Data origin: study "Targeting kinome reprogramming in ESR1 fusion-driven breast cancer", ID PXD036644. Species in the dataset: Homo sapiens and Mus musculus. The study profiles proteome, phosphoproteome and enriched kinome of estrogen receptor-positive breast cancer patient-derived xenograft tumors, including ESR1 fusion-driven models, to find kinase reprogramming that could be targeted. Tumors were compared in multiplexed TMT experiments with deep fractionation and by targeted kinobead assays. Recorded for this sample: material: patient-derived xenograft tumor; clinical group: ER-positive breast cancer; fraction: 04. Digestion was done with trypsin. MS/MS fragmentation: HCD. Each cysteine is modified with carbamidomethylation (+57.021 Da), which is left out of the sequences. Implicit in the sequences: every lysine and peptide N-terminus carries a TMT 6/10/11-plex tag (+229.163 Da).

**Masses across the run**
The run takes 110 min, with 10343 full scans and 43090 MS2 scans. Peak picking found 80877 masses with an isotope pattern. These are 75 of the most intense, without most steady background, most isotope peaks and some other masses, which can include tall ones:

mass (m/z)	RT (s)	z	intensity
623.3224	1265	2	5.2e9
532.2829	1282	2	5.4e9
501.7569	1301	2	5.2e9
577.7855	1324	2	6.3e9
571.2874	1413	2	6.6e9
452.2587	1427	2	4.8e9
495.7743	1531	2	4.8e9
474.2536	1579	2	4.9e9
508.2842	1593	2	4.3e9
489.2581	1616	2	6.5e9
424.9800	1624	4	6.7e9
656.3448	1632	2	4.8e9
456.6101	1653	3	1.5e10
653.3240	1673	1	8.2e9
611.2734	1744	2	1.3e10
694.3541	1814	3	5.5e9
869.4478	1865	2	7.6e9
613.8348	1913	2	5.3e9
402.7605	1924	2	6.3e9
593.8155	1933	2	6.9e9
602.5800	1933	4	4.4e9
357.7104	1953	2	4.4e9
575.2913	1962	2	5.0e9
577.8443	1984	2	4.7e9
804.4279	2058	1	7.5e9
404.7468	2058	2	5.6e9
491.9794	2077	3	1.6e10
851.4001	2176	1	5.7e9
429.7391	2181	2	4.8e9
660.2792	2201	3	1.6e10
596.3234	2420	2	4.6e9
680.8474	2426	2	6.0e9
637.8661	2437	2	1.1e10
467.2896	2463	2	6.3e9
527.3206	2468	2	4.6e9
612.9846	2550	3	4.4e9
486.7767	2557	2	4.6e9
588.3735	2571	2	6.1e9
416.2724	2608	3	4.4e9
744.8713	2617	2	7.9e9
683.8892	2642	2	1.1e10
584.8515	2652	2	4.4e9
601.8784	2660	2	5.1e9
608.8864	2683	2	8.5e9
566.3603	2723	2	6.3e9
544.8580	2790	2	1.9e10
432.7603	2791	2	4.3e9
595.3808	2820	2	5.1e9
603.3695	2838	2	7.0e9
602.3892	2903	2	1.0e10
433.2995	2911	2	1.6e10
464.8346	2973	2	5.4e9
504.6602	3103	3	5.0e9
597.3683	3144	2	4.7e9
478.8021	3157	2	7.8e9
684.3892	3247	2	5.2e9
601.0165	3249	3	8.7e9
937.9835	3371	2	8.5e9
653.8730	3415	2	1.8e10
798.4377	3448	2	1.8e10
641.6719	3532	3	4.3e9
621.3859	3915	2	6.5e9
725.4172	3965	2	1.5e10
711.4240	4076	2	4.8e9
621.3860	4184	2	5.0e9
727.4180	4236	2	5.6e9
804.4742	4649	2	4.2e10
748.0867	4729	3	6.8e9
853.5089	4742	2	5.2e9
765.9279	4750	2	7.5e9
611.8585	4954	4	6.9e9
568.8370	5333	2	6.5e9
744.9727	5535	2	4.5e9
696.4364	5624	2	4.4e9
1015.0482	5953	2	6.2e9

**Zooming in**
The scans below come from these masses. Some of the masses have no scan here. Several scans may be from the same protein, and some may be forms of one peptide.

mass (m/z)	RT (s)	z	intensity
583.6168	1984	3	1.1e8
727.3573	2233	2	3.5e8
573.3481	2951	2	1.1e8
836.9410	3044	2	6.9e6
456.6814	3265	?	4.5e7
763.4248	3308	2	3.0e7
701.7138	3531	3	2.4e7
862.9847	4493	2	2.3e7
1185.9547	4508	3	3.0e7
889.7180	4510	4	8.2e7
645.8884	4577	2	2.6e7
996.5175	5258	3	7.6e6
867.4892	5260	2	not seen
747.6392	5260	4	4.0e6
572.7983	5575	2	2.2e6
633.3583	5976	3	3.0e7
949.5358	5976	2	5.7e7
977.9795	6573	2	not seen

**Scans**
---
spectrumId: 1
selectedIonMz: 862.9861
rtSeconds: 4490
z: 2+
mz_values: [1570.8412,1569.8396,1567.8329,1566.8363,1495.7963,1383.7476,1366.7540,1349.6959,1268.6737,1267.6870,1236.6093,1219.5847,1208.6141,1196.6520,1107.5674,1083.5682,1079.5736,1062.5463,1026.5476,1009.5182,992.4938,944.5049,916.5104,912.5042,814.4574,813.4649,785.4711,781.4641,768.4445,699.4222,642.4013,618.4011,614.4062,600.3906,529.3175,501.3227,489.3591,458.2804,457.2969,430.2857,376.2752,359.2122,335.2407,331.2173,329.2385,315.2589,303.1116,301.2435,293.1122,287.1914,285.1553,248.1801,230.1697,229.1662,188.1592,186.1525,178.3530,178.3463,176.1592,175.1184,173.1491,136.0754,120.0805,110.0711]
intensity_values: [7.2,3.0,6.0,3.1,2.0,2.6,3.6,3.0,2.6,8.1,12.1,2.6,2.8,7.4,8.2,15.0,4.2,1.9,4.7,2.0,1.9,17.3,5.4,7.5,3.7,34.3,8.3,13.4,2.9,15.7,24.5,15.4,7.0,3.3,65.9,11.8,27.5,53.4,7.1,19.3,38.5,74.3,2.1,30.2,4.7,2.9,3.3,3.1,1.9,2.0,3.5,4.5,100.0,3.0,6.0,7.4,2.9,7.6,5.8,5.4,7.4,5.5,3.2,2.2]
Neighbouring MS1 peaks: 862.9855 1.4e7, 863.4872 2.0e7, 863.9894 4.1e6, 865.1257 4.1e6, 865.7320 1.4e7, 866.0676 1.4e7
Peak annotations: {"376.28": "y1 +K", "489.36": "y2 +L", "618.40": "y3 +E", "781.46": "y4 +Y", "912.50": "y5 +M", "1026.55": "y6 +N", "1083.57": "y7 +G", "1196.65": "y8 +L", "1267.69": "y9 +A", "1366.75": "y10 +V", "359.21": "b1 +E", "458.28": "b2 +V", "529.32": "b3 +A", "642.40": "b4 +L", "699.42": "b5 +G", "813.46": "b6 +N", "944.50": "b7 +M", "1107.57": "b8 +Y", "1236.61": "b9 +E", "1349.70": "b10 +L", "600.39": "y3-18", "1009.52": "y6-17", "1219.58": "b9-17", "331.22": "a1", "430.29": "a2", "501.32": "a3", "614.41": "a4", "785.47": "a6", "916.51": "a7", "1079.57": "a8", "1208.61": "a9", "285.16": "internal LGN", "293.11": "internal YE", "303.11": "internal GNM", "136.08": "imm Y", "230.17": "intact tag"}
Candidates:
1. EVALGNMYELK [0.99]
Source protein: Poly [ADP-ribose] polymerase 1 (PARP1, P09874, Homo sapiens)

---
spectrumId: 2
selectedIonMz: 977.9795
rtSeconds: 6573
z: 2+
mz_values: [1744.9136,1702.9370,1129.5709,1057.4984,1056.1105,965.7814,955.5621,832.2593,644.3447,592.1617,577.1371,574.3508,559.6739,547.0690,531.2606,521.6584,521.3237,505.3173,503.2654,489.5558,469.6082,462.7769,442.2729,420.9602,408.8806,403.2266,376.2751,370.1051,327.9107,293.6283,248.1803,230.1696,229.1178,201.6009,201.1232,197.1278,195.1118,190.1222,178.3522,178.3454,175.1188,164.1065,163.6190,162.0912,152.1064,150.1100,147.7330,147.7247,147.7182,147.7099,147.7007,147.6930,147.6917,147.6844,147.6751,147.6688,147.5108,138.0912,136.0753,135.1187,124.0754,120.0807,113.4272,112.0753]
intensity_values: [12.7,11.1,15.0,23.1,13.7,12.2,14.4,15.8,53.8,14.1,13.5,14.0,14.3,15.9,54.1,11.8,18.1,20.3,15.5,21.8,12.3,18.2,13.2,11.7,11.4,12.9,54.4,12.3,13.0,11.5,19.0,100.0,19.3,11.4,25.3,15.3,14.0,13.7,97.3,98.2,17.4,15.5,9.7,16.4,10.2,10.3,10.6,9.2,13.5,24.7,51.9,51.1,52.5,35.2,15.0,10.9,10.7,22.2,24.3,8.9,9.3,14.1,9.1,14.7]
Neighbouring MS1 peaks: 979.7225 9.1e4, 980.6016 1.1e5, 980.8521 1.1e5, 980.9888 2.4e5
Peak annotations: nothing assigned
Candidates: no peptide assigned

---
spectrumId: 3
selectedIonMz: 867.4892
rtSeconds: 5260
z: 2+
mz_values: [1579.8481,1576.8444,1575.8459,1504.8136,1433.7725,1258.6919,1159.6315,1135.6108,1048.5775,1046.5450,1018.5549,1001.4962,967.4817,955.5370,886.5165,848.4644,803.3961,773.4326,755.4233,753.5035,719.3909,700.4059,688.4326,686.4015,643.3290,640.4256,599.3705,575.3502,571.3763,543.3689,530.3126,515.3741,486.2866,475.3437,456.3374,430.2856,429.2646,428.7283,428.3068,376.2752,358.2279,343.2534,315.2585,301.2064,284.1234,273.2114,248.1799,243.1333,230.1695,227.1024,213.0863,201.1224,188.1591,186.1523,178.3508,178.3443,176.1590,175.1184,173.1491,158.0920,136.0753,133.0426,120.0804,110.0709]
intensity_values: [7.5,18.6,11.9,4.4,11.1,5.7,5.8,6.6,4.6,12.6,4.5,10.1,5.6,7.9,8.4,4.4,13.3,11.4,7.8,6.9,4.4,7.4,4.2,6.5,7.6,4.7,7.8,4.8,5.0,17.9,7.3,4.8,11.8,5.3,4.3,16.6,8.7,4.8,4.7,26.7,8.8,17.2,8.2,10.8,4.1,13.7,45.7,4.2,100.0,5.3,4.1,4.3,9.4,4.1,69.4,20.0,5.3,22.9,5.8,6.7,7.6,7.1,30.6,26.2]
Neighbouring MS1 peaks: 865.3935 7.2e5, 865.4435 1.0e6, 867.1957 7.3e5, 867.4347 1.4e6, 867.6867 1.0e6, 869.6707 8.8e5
Peak annotations: {"175.12": "y1 +R", "575.35": "y5", "688.43": "y6 +L", "848.46": "y7 +C", "1048.58": "y9 +SL", "1135.61": "y10 +S", "1433.77": "y14", "301.21": "b1 +A", "358.23": "b2 +G", "429.26": "b3 +A", "486.29": "b4 +G", "599.37": "b5 +L", "686.40": "b6 +S", "773.43": "b7 +S", "886.52": "b8 +L", "1046.55": "b9 +C", "1159.63": "b10 +L", "1258.69": "b11 +V", "158.09": "y1-17", "755.42": "b7-18", "273.21": "a1", "571.38": "a5", "1018.55": "a9", "133.04": "imm C(cam)", "230.17": "intact tag"}
Candidates:
1. AGAGLSSLCLVLSTR [0.99]
Source protein: Putative hydrolase DDAH2 (DDAH2, O95865, Homo sapiens)

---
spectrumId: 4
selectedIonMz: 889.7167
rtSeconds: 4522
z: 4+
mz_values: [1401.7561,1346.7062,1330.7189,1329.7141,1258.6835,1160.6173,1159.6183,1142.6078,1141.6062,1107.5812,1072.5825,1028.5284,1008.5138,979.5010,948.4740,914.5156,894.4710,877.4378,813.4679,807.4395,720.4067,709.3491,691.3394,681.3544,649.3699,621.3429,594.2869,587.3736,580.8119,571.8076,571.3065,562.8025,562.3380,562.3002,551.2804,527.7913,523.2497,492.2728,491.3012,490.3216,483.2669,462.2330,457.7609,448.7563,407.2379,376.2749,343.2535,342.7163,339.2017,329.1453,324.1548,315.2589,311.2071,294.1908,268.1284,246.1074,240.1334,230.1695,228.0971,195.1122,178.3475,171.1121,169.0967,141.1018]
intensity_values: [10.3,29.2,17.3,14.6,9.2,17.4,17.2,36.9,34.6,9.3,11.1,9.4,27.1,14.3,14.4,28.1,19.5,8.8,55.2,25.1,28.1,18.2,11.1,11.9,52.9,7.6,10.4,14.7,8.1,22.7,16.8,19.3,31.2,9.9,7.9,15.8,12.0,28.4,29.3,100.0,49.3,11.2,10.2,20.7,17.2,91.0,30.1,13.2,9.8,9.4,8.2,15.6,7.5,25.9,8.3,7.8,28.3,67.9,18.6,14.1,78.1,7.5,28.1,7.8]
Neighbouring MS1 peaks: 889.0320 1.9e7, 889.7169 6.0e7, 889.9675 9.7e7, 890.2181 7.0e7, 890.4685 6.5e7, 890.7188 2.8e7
Peak annotations: {"376.27": "y1 +K", "491.30": "y2 +D", "562.34": "y3 +A", "649.37": "y4 +S", "720.41": "y5 +A", "807.44": "y6 +S", "894.47": "y7 +S", "1008.51": "y8 +N", "1107.58": "y9 +V", "1346.71": "y12 +PAA", "979.50": "y19^2+", "343.25": "b1 +I", "490.32": "b2 +F", "587.37": "b3 +P", "813.47": "b5 +PE", "914.52": "b6 +T", "1072.58": "b8 +SA", "1159.62": "b9 +S", "1258.68": "b10 +V", "1329.71": "b11 +A", "877.44": "y7-17", "1160.62": "y10-18", "580.81": "y10-18^2+", "1141.61": "b9-18", "315.26": "a1", "141.10": "internal AP-28", "169.10": "internal AP", "171.11": "internal VA", "195.11": "internal PP", "228.10": "internal SAS-18", "240.13": "internal APA", "246.11": "internal SAS", "324.15": "internal PPE", "339.20": "internal PAAV", "551.28": "internal PPPSTA", "230.17": "intact tag", "1142.61": "b9-18 M+1", "1330.72": "b11 M+1"}
Candidates:
1. IFPPETSASVAATPPPSTASAPAAVNSSASADK [0.99]
Source protein: Poly [ADP-ribose] polymerase 1 (PARP1, P09874, Homo sapiens)

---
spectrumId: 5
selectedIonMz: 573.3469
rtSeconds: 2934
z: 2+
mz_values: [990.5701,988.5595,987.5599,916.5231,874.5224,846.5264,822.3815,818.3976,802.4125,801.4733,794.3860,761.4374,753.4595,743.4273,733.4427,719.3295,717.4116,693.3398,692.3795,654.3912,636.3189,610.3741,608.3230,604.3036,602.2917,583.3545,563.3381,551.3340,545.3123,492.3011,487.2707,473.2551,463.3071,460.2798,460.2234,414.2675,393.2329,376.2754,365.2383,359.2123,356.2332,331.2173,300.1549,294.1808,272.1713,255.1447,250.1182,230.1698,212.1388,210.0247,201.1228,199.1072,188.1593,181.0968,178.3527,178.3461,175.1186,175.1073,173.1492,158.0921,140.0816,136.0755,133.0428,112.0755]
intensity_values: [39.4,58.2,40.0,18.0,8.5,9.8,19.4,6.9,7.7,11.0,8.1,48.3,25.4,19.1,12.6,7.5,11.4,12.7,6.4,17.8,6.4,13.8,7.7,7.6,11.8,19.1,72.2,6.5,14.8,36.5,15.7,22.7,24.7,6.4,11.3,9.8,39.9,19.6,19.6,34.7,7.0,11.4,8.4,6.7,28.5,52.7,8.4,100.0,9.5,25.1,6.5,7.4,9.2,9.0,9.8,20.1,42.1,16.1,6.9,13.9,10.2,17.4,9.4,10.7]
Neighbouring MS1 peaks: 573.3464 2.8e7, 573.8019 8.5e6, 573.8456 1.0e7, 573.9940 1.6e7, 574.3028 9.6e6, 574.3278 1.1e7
Peak annotations: {"175.12": "y1 +R", "272.17": "y2 +P", "583.35": "y5 +PTI", "654.39": "y6 +A", "753.46": "y7 +V", "393.23": "b1 +Y", "492.30": "b2 +V", "563.34": "b3 +A", "761.44": "b5 +PT", "874.52": "b6 +I", "158.09": "y1-17", "255.14": "y2-17", "743.43": "b5-18", "365.24": "a1", "733.44": "a5", "846.53": "a6", "136.08": "imm Y", "230.17": "intact tag"}
Candidates:
1. YVAPTIPR [0.99]
Source protein: Protein phosphatase 1 regulatory subunit 12A (PPP1R12A, O14974, Homo sapiens)

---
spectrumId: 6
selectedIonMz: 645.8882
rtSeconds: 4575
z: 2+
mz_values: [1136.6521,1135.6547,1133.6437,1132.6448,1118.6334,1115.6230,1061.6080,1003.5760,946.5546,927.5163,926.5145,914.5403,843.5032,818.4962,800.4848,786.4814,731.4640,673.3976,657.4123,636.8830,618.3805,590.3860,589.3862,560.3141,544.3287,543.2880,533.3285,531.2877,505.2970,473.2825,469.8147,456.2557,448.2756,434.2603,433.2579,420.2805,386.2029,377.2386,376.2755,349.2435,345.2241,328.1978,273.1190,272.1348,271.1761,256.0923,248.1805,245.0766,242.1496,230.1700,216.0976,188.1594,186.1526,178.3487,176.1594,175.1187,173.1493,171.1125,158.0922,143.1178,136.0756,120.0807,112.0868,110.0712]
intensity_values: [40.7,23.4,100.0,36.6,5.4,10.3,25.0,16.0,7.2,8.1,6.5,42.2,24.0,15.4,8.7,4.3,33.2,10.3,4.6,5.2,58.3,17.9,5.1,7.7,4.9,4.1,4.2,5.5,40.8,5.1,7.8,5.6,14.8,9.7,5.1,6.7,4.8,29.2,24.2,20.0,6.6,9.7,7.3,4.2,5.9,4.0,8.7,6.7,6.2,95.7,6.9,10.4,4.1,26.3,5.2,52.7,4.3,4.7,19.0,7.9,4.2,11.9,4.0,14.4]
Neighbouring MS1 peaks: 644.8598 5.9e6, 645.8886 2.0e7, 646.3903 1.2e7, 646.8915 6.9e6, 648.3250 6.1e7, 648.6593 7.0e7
Peak annotations: {"175.12": "y1 +R", "345.22": "y3 +GL", "473.28": "y4 +Q", "560.31": "y5 +S", "673.40": "y6 +L", "786.48": "y7 +I", "843.50": "y8 +G", "914.54": "y9 +A", "377.24": "b1 +F", "448.28": "b2 +A", "505.30": "b3 +G", "618.38": "b4 +I", "731.46": "b5 +L", "818.50": "b6 +S", "946.55": "b7 +Q", "1003.58": "b8 +G", "158.09": "y1-17", "271.18": "y2-17", "328.20": "y3-17", "456.26": "y4-17", "543.29": "y5-17", "800.48": "b6-18", "349.24": "a1", "420.28": "a2", "590.39": "a4", "636.88": "parent-18^2+", "143.12": "internal GI-28", "171.11": "internal GI", "216.10": "internal SQ", "242.15": "internal AGI", "273.12": "internal SQG", "386.20": "internal LSQG", "112.09": "imm R-17", "120.08": "imm F", "230.17": "intact tag"}
Candidates:
1. FAGILSQGLR [0.99]
Source protein: Poly [ADP-ribose] polymerase 1 (PARP1, P09874, Homo sapiens)

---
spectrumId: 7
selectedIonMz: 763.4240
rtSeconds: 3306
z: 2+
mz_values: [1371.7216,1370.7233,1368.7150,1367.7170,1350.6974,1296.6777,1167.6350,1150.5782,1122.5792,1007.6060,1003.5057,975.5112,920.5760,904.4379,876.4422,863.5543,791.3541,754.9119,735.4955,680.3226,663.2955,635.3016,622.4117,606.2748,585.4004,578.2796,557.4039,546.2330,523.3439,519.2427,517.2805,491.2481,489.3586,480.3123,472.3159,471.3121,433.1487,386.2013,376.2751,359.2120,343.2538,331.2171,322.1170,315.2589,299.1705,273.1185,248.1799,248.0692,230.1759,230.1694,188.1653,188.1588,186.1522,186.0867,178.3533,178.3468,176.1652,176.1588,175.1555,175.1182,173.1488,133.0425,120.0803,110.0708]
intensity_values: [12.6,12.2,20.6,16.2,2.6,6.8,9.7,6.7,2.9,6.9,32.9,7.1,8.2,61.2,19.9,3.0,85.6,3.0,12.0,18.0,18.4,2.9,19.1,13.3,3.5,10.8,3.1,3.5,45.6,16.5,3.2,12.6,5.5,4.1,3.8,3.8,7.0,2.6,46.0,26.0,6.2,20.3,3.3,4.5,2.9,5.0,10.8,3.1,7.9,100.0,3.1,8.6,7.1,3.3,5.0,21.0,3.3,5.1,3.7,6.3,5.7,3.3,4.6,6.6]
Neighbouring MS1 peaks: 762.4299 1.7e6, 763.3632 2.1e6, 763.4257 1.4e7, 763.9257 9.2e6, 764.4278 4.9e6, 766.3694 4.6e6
Peak annotations: {"376.28": "y1 +K", "523.34": "y2 +F", "622.41": "y3 +V", "735.50": "y4 +L", "863.55": "y5 +Q", "920.58": "y6 +G", "1007.61": "y7 +S", "1167.64": "y8 +C", "359.21": "b1 +E", "519.24": "b2 +C", "606.27": "b3 +S", "663.30": "b4 +G", "791.35": "b5 +Q", "904.44": "b6 +L", "1003.51": "b7 +V", "1150.58": "b8 +F", "331.22": "a1", "491.25": "a2", "578.28": "a3", "635.30": "a4", "876.44": "a6", "975.51": "a7", "1122.58": "a8", "754.91": "parent-17^2+", "186.09": "internal GQ", "248.07": "internal CS", "273.12": "internal SGQ", "299.17": "internal GQL", "386.20": "internal SGQL", "433.15": "internal CSGQ", "120.08": "imm F", "133.04": "imm C(cam)", "230.17": "intact tag"}
Candidates:
1. ECSGQLVFK [0.99]
Source protein: Poly [ADP-ribose] polymerase 1 (PARP1, P09874, Homo sapiens)

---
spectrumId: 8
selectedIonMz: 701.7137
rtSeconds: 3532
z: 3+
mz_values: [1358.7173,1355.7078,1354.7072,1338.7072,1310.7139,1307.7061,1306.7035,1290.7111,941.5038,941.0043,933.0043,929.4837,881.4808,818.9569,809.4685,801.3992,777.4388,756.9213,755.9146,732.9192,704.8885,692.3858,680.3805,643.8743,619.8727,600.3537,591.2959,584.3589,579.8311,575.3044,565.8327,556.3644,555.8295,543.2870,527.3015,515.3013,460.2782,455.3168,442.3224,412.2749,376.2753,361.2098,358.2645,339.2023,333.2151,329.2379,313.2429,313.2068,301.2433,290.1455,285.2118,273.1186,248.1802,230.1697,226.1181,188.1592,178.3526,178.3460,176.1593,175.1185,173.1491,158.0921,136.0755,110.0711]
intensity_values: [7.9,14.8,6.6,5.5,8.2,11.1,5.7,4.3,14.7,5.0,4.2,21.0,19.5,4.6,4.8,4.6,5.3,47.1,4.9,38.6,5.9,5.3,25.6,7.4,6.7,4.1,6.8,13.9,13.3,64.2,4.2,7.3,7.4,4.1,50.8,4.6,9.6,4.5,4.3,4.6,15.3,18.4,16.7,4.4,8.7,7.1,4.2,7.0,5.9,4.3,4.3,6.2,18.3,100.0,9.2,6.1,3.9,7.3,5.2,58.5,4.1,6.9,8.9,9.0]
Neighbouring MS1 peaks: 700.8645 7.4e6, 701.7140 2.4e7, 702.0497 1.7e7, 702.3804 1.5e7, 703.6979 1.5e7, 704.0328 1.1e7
Peak annotations: {"175.12": "y1 +R", "290.15": "y2 +D", "361.21": "b1 +M", "460.28": "b2 +V", "575.30": "b3 +D", "801.40": "b5 +PE", "579.83": "b6^2+ +K", "692.39": "b8^2+ +PQ", "777.44": "b10^2+ +LG", "158.09": "y1-17", "273.12": "y2-17", "543.29": "y5-64", "881.48": "y8-64", "755.91": "y11-18^2+", "333.22": "a1", "680.38": "parent-64^3+", "339.20": "internal PQL", "584.36": "internal PEK", "809.47": "internal PEKPQ", "230.17": "intact tag"}
Candidates:
1. MVDPEKPQLGM[Oxidation]IDR [0.99]
Source protein: Poly [ADP-ribose] polymerase 1 (PARP1, P09874, Homo sapiens)

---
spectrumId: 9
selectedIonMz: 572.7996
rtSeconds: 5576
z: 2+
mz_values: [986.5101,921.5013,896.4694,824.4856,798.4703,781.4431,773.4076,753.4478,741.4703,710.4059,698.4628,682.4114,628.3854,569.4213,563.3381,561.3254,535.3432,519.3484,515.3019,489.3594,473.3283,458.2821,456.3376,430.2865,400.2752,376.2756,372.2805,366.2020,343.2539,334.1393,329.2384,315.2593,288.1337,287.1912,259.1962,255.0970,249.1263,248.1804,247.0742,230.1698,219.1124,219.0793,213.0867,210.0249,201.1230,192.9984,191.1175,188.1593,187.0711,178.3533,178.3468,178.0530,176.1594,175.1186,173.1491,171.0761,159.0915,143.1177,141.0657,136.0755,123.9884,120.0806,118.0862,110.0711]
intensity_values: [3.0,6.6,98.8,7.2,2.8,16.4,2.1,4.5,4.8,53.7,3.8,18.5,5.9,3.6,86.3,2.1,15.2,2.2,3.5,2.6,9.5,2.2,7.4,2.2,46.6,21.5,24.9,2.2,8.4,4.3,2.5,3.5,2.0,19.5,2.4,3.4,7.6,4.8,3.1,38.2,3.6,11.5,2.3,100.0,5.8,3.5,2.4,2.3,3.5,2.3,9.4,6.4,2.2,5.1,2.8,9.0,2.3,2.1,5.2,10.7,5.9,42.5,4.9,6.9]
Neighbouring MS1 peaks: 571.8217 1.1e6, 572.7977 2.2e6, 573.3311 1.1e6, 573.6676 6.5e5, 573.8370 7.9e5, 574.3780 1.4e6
Peak annotations: {"118.09": "y1 +V", "249.13": "y2 +M", "287.19": "b1 +G", "400.28": "b2 +I", "563.34": "b3 +Y", "710.41": "b4 +F", "781.44": "b5 +A", "896.47": "b6 +D", "259.20": "a1", "372.28": "a2", "535.34": "a3", "682.41": "a4", "753.45": "a5", "187.07": "internal AD", "191.12": "internal FA-28", "219.08": "internal DM-28", "219.11": "internal FA", "247.07": "internal DM", "334.14": "internal FAD", "120.08": "imm F", "136.08": "imm Y", "230.17": "intact tag"}
Candidates:
1. GIYFADMV [0.99]
Source protein: Poly [ADP-ribose] polymerase 1 (PARP1, P09874, Homo sapiens)

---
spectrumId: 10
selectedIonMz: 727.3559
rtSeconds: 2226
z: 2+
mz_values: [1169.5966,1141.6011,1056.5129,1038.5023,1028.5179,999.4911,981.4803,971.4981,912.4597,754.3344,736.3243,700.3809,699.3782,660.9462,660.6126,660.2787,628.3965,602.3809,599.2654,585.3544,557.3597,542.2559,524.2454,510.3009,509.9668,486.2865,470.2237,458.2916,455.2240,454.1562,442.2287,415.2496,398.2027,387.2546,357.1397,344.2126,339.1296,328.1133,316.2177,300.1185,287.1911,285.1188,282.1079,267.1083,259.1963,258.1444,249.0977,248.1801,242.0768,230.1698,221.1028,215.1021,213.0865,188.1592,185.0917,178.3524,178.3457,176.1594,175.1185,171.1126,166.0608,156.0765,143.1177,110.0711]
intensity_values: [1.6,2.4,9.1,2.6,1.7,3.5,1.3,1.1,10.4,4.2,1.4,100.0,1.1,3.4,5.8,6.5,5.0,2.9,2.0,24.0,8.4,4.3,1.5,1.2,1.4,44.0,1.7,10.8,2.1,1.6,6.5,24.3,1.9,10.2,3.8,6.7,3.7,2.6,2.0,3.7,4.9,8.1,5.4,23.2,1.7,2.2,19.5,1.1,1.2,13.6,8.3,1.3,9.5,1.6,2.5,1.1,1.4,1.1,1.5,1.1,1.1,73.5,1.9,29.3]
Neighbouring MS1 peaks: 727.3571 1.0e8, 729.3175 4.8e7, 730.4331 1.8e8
Peak annotations: {"156.08": "y1 +H", "285.12": "y2 +E", "398.20": "y3 +L", "455.22": "y4 +G", "542.26": "y5 +S", "754.33": "y7 +PD", "287.19": "b1 +G", "344.21": "b2 +G", "415.25": "b3 +A", "486.29": "b4 +A", "585.35": "b5 +V", "700.38": "b6 +D", "912.46": "b8 +PD", "999.49": "b9 +S", "1056.51": "b10 +G", "1169.60": "b11 +L", "267.11": "y2-18", "524.25": "y5-18", "736.32": "y7-18", "981.48": "b9-18", "1038.50": "b10-18", "259.20": "a1", "316.22": "a2", "387.25": "a3", "458.29": "a4", "557.36": "a5", "971.50": "a9", "1028.52": "a10", "1141.60": "a11", "143.12": "internal AV-28", "171.11": "internal AV", "185.09": "internal DP-28", "213.09": "internal DP", "215.10": "internal VD", "258.14": "internal SGL", "282.11": "internal PDS-18", "300.12": "internal PDS", "328.11": "internal DPD", "357.14": "internal PDSG", "470.22": "internal PDSGL", "599.27": "internal PDSGLE", "110.07": "imm H", "230.17": "intact tag"}
Candidates:
1. GGAAVDPDSGLEH [0.99]
Source protein: Poly [ADP-ribose] polymerase 1 (PARP1, P09874, Homo sapiens)

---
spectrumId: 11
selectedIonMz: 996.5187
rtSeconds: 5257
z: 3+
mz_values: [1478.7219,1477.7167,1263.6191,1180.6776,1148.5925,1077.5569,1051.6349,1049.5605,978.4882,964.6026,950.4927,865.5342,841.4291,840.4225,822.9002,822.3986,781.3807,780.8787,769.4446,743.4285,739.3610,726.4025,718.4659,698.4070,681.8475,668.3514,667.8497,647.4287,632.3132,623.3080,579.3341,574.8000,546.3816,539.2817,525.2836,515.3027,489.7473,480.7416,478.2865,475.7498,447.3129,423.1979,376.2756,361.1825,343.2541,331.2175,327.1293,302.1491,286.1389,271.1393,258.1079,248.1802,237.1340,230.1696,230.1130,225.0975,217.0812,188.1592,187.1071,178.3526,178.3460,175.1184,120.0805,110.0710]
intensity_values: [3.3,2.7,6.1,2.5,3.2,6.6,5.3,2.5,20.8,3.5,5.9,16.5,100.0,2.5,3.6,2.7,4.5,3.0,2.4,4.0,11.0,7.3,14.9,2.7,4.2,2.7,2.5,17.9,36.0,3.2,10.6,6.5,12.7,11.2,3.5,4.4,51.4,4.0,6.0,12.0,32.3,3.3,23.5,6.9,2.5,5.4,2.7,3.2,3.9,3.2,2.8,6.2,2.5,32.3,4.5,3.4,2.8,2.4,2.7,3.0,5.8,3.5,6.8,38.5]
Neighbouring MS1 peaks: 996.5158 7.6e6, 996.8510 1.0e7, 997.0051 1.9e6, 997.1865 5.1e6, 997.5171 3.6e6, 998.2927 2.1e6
Peak annotations: {"376.28": "y1 +K", "447.31": "y2 +A", "546.38": "y3 +V", "647.43": "y4 +T", "718.47": "y5 +A", "865.53": "y6 +F", "964.60": "y7 +V", "1051.63": "y8 +S", "1180.68": "y9 +E", "331.22": "b1 +T", "478.29": "b2 +F", "579.33": "b3 +T", "726.40": "b4 +F", "841.43": "b5 +D", "978.49": "b6 +H", "489.75": "b6^2+", "1077.56": "b7 +V", "539.28": "b7^2+", "1148.59": "b8 +A", "574.80": "b8^2+", "1263.62": "b9 +D", "632.31": "b9^2+", "681.85": "b10^2+ +V", "1477.72": "b11 +D", "739.36": "b11^2+", "480.74": "b6-18^2+", "623.31": "b9-18^2+", "780.88": "b12-18^2+", "698.41": "a4", "950.49": "a6", "1049.56": "a7", "187.11": "internal SV", "217.08": "internal DT", "230.11": "internal TQ", "237.13": "internal HV", "258.11": "internal QE", "286.14": "internal VAD", "423.20": "internal DHVA", "110.07": "imm H", "120.08": "imm F", "230.17": "intact tag", "781.38": "b12-18^2+ M+1", "1478.72": "b11 M+1"}
Candidates:
1. TFTFDHVADVDTTQESVFATVAK [0.99]
Source protein: Kinesin-like protein KIF15 (KIF15, Q9NS87, Homo sapiens)

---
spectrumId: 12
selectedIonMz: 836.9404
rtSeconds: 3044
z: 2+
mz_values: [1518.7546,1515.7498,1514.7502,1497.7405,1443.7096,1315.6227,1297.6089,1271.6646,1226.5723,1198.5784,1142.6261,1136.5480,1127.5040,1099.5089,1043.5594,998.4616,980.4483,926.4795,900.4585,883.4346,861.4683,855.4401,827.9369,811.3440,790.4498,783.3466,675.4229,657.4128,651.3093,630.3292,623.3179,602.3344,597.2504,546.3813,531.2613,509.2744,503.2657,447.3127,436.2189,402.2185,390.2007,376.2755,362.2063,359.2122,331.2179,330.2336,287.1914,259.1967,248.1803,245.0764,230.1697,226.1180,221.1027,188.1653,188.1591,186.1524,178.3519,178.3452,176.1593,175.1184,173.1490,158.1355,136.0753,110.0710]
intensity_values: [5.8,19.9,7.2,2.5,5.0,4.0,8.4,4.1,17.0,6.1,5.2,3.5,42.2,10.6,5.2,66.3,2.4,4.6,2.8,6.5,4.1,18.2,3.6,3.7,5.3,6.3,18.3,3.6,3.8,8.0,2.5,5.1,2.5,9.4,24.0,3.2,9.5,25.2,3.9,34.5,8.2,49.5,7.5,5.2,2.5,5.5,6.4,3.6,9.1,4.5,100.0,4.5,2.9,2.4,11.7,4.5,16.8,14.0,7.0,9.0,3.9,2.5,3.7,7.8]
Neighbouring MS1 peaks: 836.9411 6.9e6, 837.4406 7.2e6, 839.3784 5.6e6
Peak annotations: {"376.28": "y1 +K", "447.31": "y2 +A", "546.38": "y3 +V", "675.42": "y4 +E", "790.45": "y5 +D", "1043.56": "y8 +D[Dehydrated]GV", "1142.63": "y9 +V", "1271.66": "y10 +E", "287.19": "b1 +G", "402.22": "b2 +D", "531.26": "b3 +E", "630.33": "b4 +V", "883.43": "b7 +D[Dehydrated]GV", "998.46": "b8 +D", "1127.50": "b9 +E", "1226.57": "b10 +V", "1297.61": "b11 +A", "657.41": "y4-18", "980.45": "b8-18", "259.20": "a1", "503.27": "a3", "602.33": "a4", "855.44": "a7", "1099.51": "a9", "1198.58": "a10", "827.94": "parent-18^2+", "245.08": "internal DE", "230.17": "intact tag"}
Candidates:
1. GDEVD[Dehydrated]GVDEVAK [0.85]
Source protein: Poly [ADP-ribose] polymerase 1 (PARP1, P09874, Homo sapiens)

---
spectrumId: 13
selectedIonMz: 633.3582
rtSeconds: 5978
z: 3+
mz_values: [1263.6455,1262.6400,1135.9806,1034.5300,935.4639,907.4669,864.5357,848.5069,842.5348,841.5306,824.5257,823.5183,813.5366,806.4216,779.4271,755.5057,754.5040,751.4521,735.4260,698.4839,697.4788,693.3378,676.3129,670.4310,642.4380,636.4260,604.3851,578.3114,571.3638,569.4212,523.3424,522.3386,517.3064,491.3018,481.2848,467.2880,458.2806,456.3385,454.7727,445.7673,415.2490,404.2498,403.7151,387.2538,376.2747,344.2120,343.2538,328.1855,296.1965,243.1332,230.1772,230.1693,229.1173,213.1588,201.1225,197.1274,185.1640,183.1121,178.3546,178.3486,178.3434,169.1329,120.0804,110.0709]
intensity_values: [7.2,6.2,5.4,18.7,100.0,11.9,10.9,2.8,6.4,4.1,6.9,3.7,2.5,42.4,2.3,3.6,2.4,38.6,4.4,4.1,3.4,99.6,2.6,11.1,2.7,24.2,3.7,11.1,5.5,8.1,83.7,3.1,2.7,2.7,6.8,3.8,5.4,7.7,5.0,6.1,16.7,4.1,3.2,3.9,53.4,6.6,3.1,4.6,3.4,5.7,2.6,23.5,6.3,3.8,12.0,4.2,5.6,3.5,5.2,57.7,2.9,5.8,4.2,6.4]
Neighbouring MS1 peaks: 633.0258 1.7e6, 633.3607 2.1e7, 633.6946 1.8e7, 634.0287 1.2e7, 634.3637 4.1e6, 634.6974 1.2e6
Peak annotations: {"376.27": "y1 +K", "523.34": "y2 +F", "636.43": "y3 +I", "751.45": "y4 +D", "864.54": "y5 +I", "344.21": "b1 +N", "415.25": "b2 +A", "578.31": "b3 +Y", "693.34": "b4 +D", "806.42": "b5 +L", "935.46": "b6 +E", "1034.53": "b7 +V", "1262.64": "b9 +ID", "676.31": "b4-17", "387.25": "a2", "907.47": "a6", "185.16": "internal VI-28", "201.12": "internal DL-28", "213.16": "internal VI", "229.12": "internal DL", "243.13": "internal LE", "328.19": "internal VID", "120.08": "imm F", "230.17": "intact tag", "1263.65": "b9 M+1"}
Candidates:
1. NAYDLEVIDIFK [0.99]
Source protein: Poly [ADP-ribose] polymerase 1 (PARP1, P09874, Homo sapiens)

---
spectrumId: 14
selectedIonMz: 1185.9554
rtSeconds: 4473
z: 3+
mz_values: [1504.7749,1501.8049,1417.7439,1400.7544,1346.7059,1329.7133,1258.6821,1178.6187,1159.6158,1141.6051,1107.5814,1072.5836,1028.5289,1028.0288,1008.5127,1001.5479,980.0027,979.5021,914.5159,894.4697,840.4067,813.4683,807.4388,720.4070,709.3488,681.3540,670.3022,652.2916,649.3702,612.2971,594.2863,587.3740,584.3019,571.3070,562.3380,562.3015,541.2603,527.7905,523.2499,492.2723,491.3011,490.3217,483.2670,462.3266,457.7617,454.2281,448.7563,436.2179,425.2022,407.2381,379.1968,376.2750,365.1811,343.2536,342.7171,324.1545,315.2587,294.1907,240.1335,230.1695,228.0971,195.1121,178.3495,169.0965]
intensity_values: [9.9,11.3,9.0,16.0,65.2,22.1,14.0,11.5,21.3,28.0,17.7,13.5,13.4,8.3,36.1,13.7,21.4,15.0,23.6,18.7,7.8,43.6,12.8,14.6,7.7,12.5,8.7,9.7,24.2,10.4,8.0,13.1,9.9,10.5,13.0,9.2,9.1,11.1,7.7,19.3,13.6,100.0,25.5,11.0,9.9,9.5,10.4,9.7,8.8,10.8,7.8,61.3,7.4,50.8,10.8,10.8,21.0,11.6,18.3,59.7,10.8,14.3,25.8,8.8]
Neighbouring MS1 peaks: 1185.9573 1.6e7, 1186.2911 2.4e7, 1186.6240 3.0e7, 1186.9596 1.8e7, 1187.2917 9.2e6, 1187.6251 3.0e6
The same neutral mass as scan 4, in a different charge state. The peaks in common include scan 4's y4, y5, y6, y7, y8, y9, y12 and y19^2+.
Peak annotations: {"376.28": "y1 +K", "491.30": "y2 +D", "562.34": "y3 +A", "649.37": "y4 +S", "720.41": "y5 +A", "807.44": "y6 +S", "894.47": "y7 +S", "1008.51": "y8 +N", "1107.58": "y9 +V", "1178.62": "y10 +A", "1346.71": "y12 +PA", "1417.74": "y13 +A", "1504.77": "y14 +S", "979.50": "y19^2+", "1028.03": "y20^2+ +P", "343.25": "b1 +I", "490.32": "b2 +F", "587.37": "b3 +P", "813.47": "b5 +PE", "914.52": "b6 +T", "1001.55": "b7 +S", "1072.58": "b8 +A", "1159.62": "b9 +S", "1258.68": "b10 +V", "1329.71": "b11 +A", "1400.75": "b12 +A", "1501.80": "b13 +T", "1141.61": "b9-18", "315.26": "a1", "462.33": "a2", "169.10": "internal AP", "195.11": "internal PP", "240.13": "internal APA", "324.15": "internal PPE", "379.20": "internal PPPS", "425.20": "internal PPET", "454.23": "internal PPSTA", "541.26": "internal PPSTAS", "230.17": "intact tag", "980.00": "y19^2+ M+1", "1028.53": "y20^2+ M+1"}
Candidates:
1. IFPPETSASVAATPPPSTASAPAAVNSSASADK [0.99]
Source protein: Poly [ADP-ribose] polymerase 1 (PARP1, P09874, Homo sapiens)

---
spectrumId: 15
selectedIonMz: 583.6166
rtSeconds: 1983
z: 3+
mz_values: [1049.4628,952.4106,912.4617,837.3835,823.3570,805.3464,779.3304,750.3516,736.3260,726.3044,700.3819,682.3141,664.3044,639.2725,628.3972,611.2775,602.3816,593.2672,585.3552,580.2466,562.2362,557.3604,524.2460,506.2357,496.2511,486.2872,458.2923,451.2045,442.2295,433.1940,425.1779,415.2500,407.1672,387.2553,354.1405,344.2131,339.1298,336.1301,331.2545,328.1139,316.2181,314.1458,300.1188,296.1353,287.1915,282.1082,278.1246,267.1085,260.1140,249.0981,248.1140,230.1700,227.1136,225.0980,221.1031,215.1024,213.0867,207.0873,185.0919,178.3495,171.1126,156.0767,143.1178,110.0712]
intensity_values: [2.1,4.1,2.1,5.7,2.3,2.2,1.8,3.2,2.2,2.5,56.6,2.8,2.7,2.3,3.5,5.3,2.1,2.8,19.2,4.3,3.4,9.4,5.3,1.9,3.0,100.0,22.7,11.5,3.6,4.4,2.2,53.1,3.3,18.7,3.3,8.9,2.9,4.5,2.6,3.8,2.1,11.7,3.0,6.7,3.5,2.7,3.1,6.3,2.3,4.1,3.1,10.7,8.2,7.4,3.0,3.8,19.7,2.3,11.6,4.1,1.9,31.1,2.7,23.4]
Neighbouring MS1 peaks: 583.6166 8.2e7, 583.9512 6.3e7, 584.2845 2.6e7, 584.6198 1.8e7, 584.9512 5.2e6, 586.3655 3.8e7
Relative to scan 10, the neutral mass is about 295.13 Da heavier. The peaks in common include that scan's b1, b2, b3, b4, b5, b6, b8 and y1. Moved by the same mass: that scan's y2 to 580.25 (y5 here), y4 to 750.35 (y7 here), y5 to 837.38 (y8 here), y7 to 1049.46 (y10 here).
Peak annotations: {"156.08": "y1 +H", "227.11": "y2 +A", "314.15": "y3 +S", "451.20": "y4 +H", "580.25": "y5 +E", "750.35": "y7 +GL", "837.38": "y8 +S", "952.41": "y9 +D", "1049.46": "y10 +P", "287.19": "b1 +G", "344.21": "b2 +G", "415.25": "b3 +A", "486.29": "b4 +A", "585.36": "b5 +V", "700.38": "b6 +D", "912.46": "b8 +PD", "296.14": "y3-18", "433.19": "y4-18", "562.24": "y5-18", "316.22": "a2", "387.26": "a3", "458.29": "a4", "557.36": "a5", "143.12": "internal AV-28", "171.11": "internal AV", "185.09": "internal DP-28", "207.09": "internal HS-18", "213.09": "internal DP", "215.10": "internal VD", "225.10": "internal HS", "249.10": "internal EH-18", "267.11": "internal EH", "282.11": "internal PDS-18", "300.12": "internal PDS", "328.11": "internal DPD", "336.13": "internal EHS-18", "354.14": "internal EHS", "425.18": "internal EHSA", "110.07": "imm H", "230.17": "intact tag"}
Candidates:
1. GGAAVDPDSGLEHSAH [0.99]
Source protein: Poly [ADP-ribose] polymerase 1 (PARP1, P09874, Homo sapiens)

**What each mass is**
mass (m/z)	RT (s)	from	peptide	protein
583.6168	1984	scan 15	GGAAVDPDSGLEHSAH	PARP1
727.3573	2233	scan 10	GGAAVDPDSGLEH	PARP1
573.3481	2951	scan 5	YVAPTIPR	PPP1R12A
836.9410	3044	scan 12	GDEVD[Dehydrated]GVDEVAK	PARP1
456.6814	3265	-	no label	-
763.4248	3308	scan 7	ECSGQLVFK	PARP1
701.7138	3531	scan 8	MVDPEKPQLGM[Oxidation]IDR	PARP1
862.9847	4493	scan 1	EVALGNMYELK	PARP1
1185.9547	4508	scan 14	IFPPETSASVAATPPPSTASAPAAVNSSASADK	PARP1
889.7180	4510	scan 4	IFPPETSASVAATPPPSTASAPAAVNSSASADK	PARP1
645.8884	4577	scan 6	FAGILSQGLR	PARP1
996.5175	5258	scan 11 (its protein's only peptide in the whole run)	TFTFDHVADVDTTQESVFATVAK	KIF15 (rests on one peptide)
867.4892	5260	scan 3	AGAGLSSLCLVLSTR	DDAH2
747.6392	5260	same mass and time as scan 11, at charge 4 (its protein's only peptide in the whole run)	TFTFDHVADVDTTQESVFATVAK	KIF15 (rests on one peptide)
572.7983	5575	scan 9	GIYFADMV	PARP1
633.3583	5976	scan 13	NAYDLEVIDIFK	PARP1
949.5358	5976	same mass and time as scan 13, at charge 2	NAYDLEVIDIFK	PARP1
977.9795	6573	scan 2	no label	-

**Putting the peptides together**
- Scans 1, 4, 6, 7, 8, 9, 10, 12, 13, 14 and 15: 10 peptides of Poly [ADP-ribose] polymerase 1 (PARP1, P09874, Homo sapiens). These scans cover residues 143-156, 210-221, 297-305, 356-388, 529-544, 827-838, 869-878, 894-901 and 923-933 of its 1014 residues.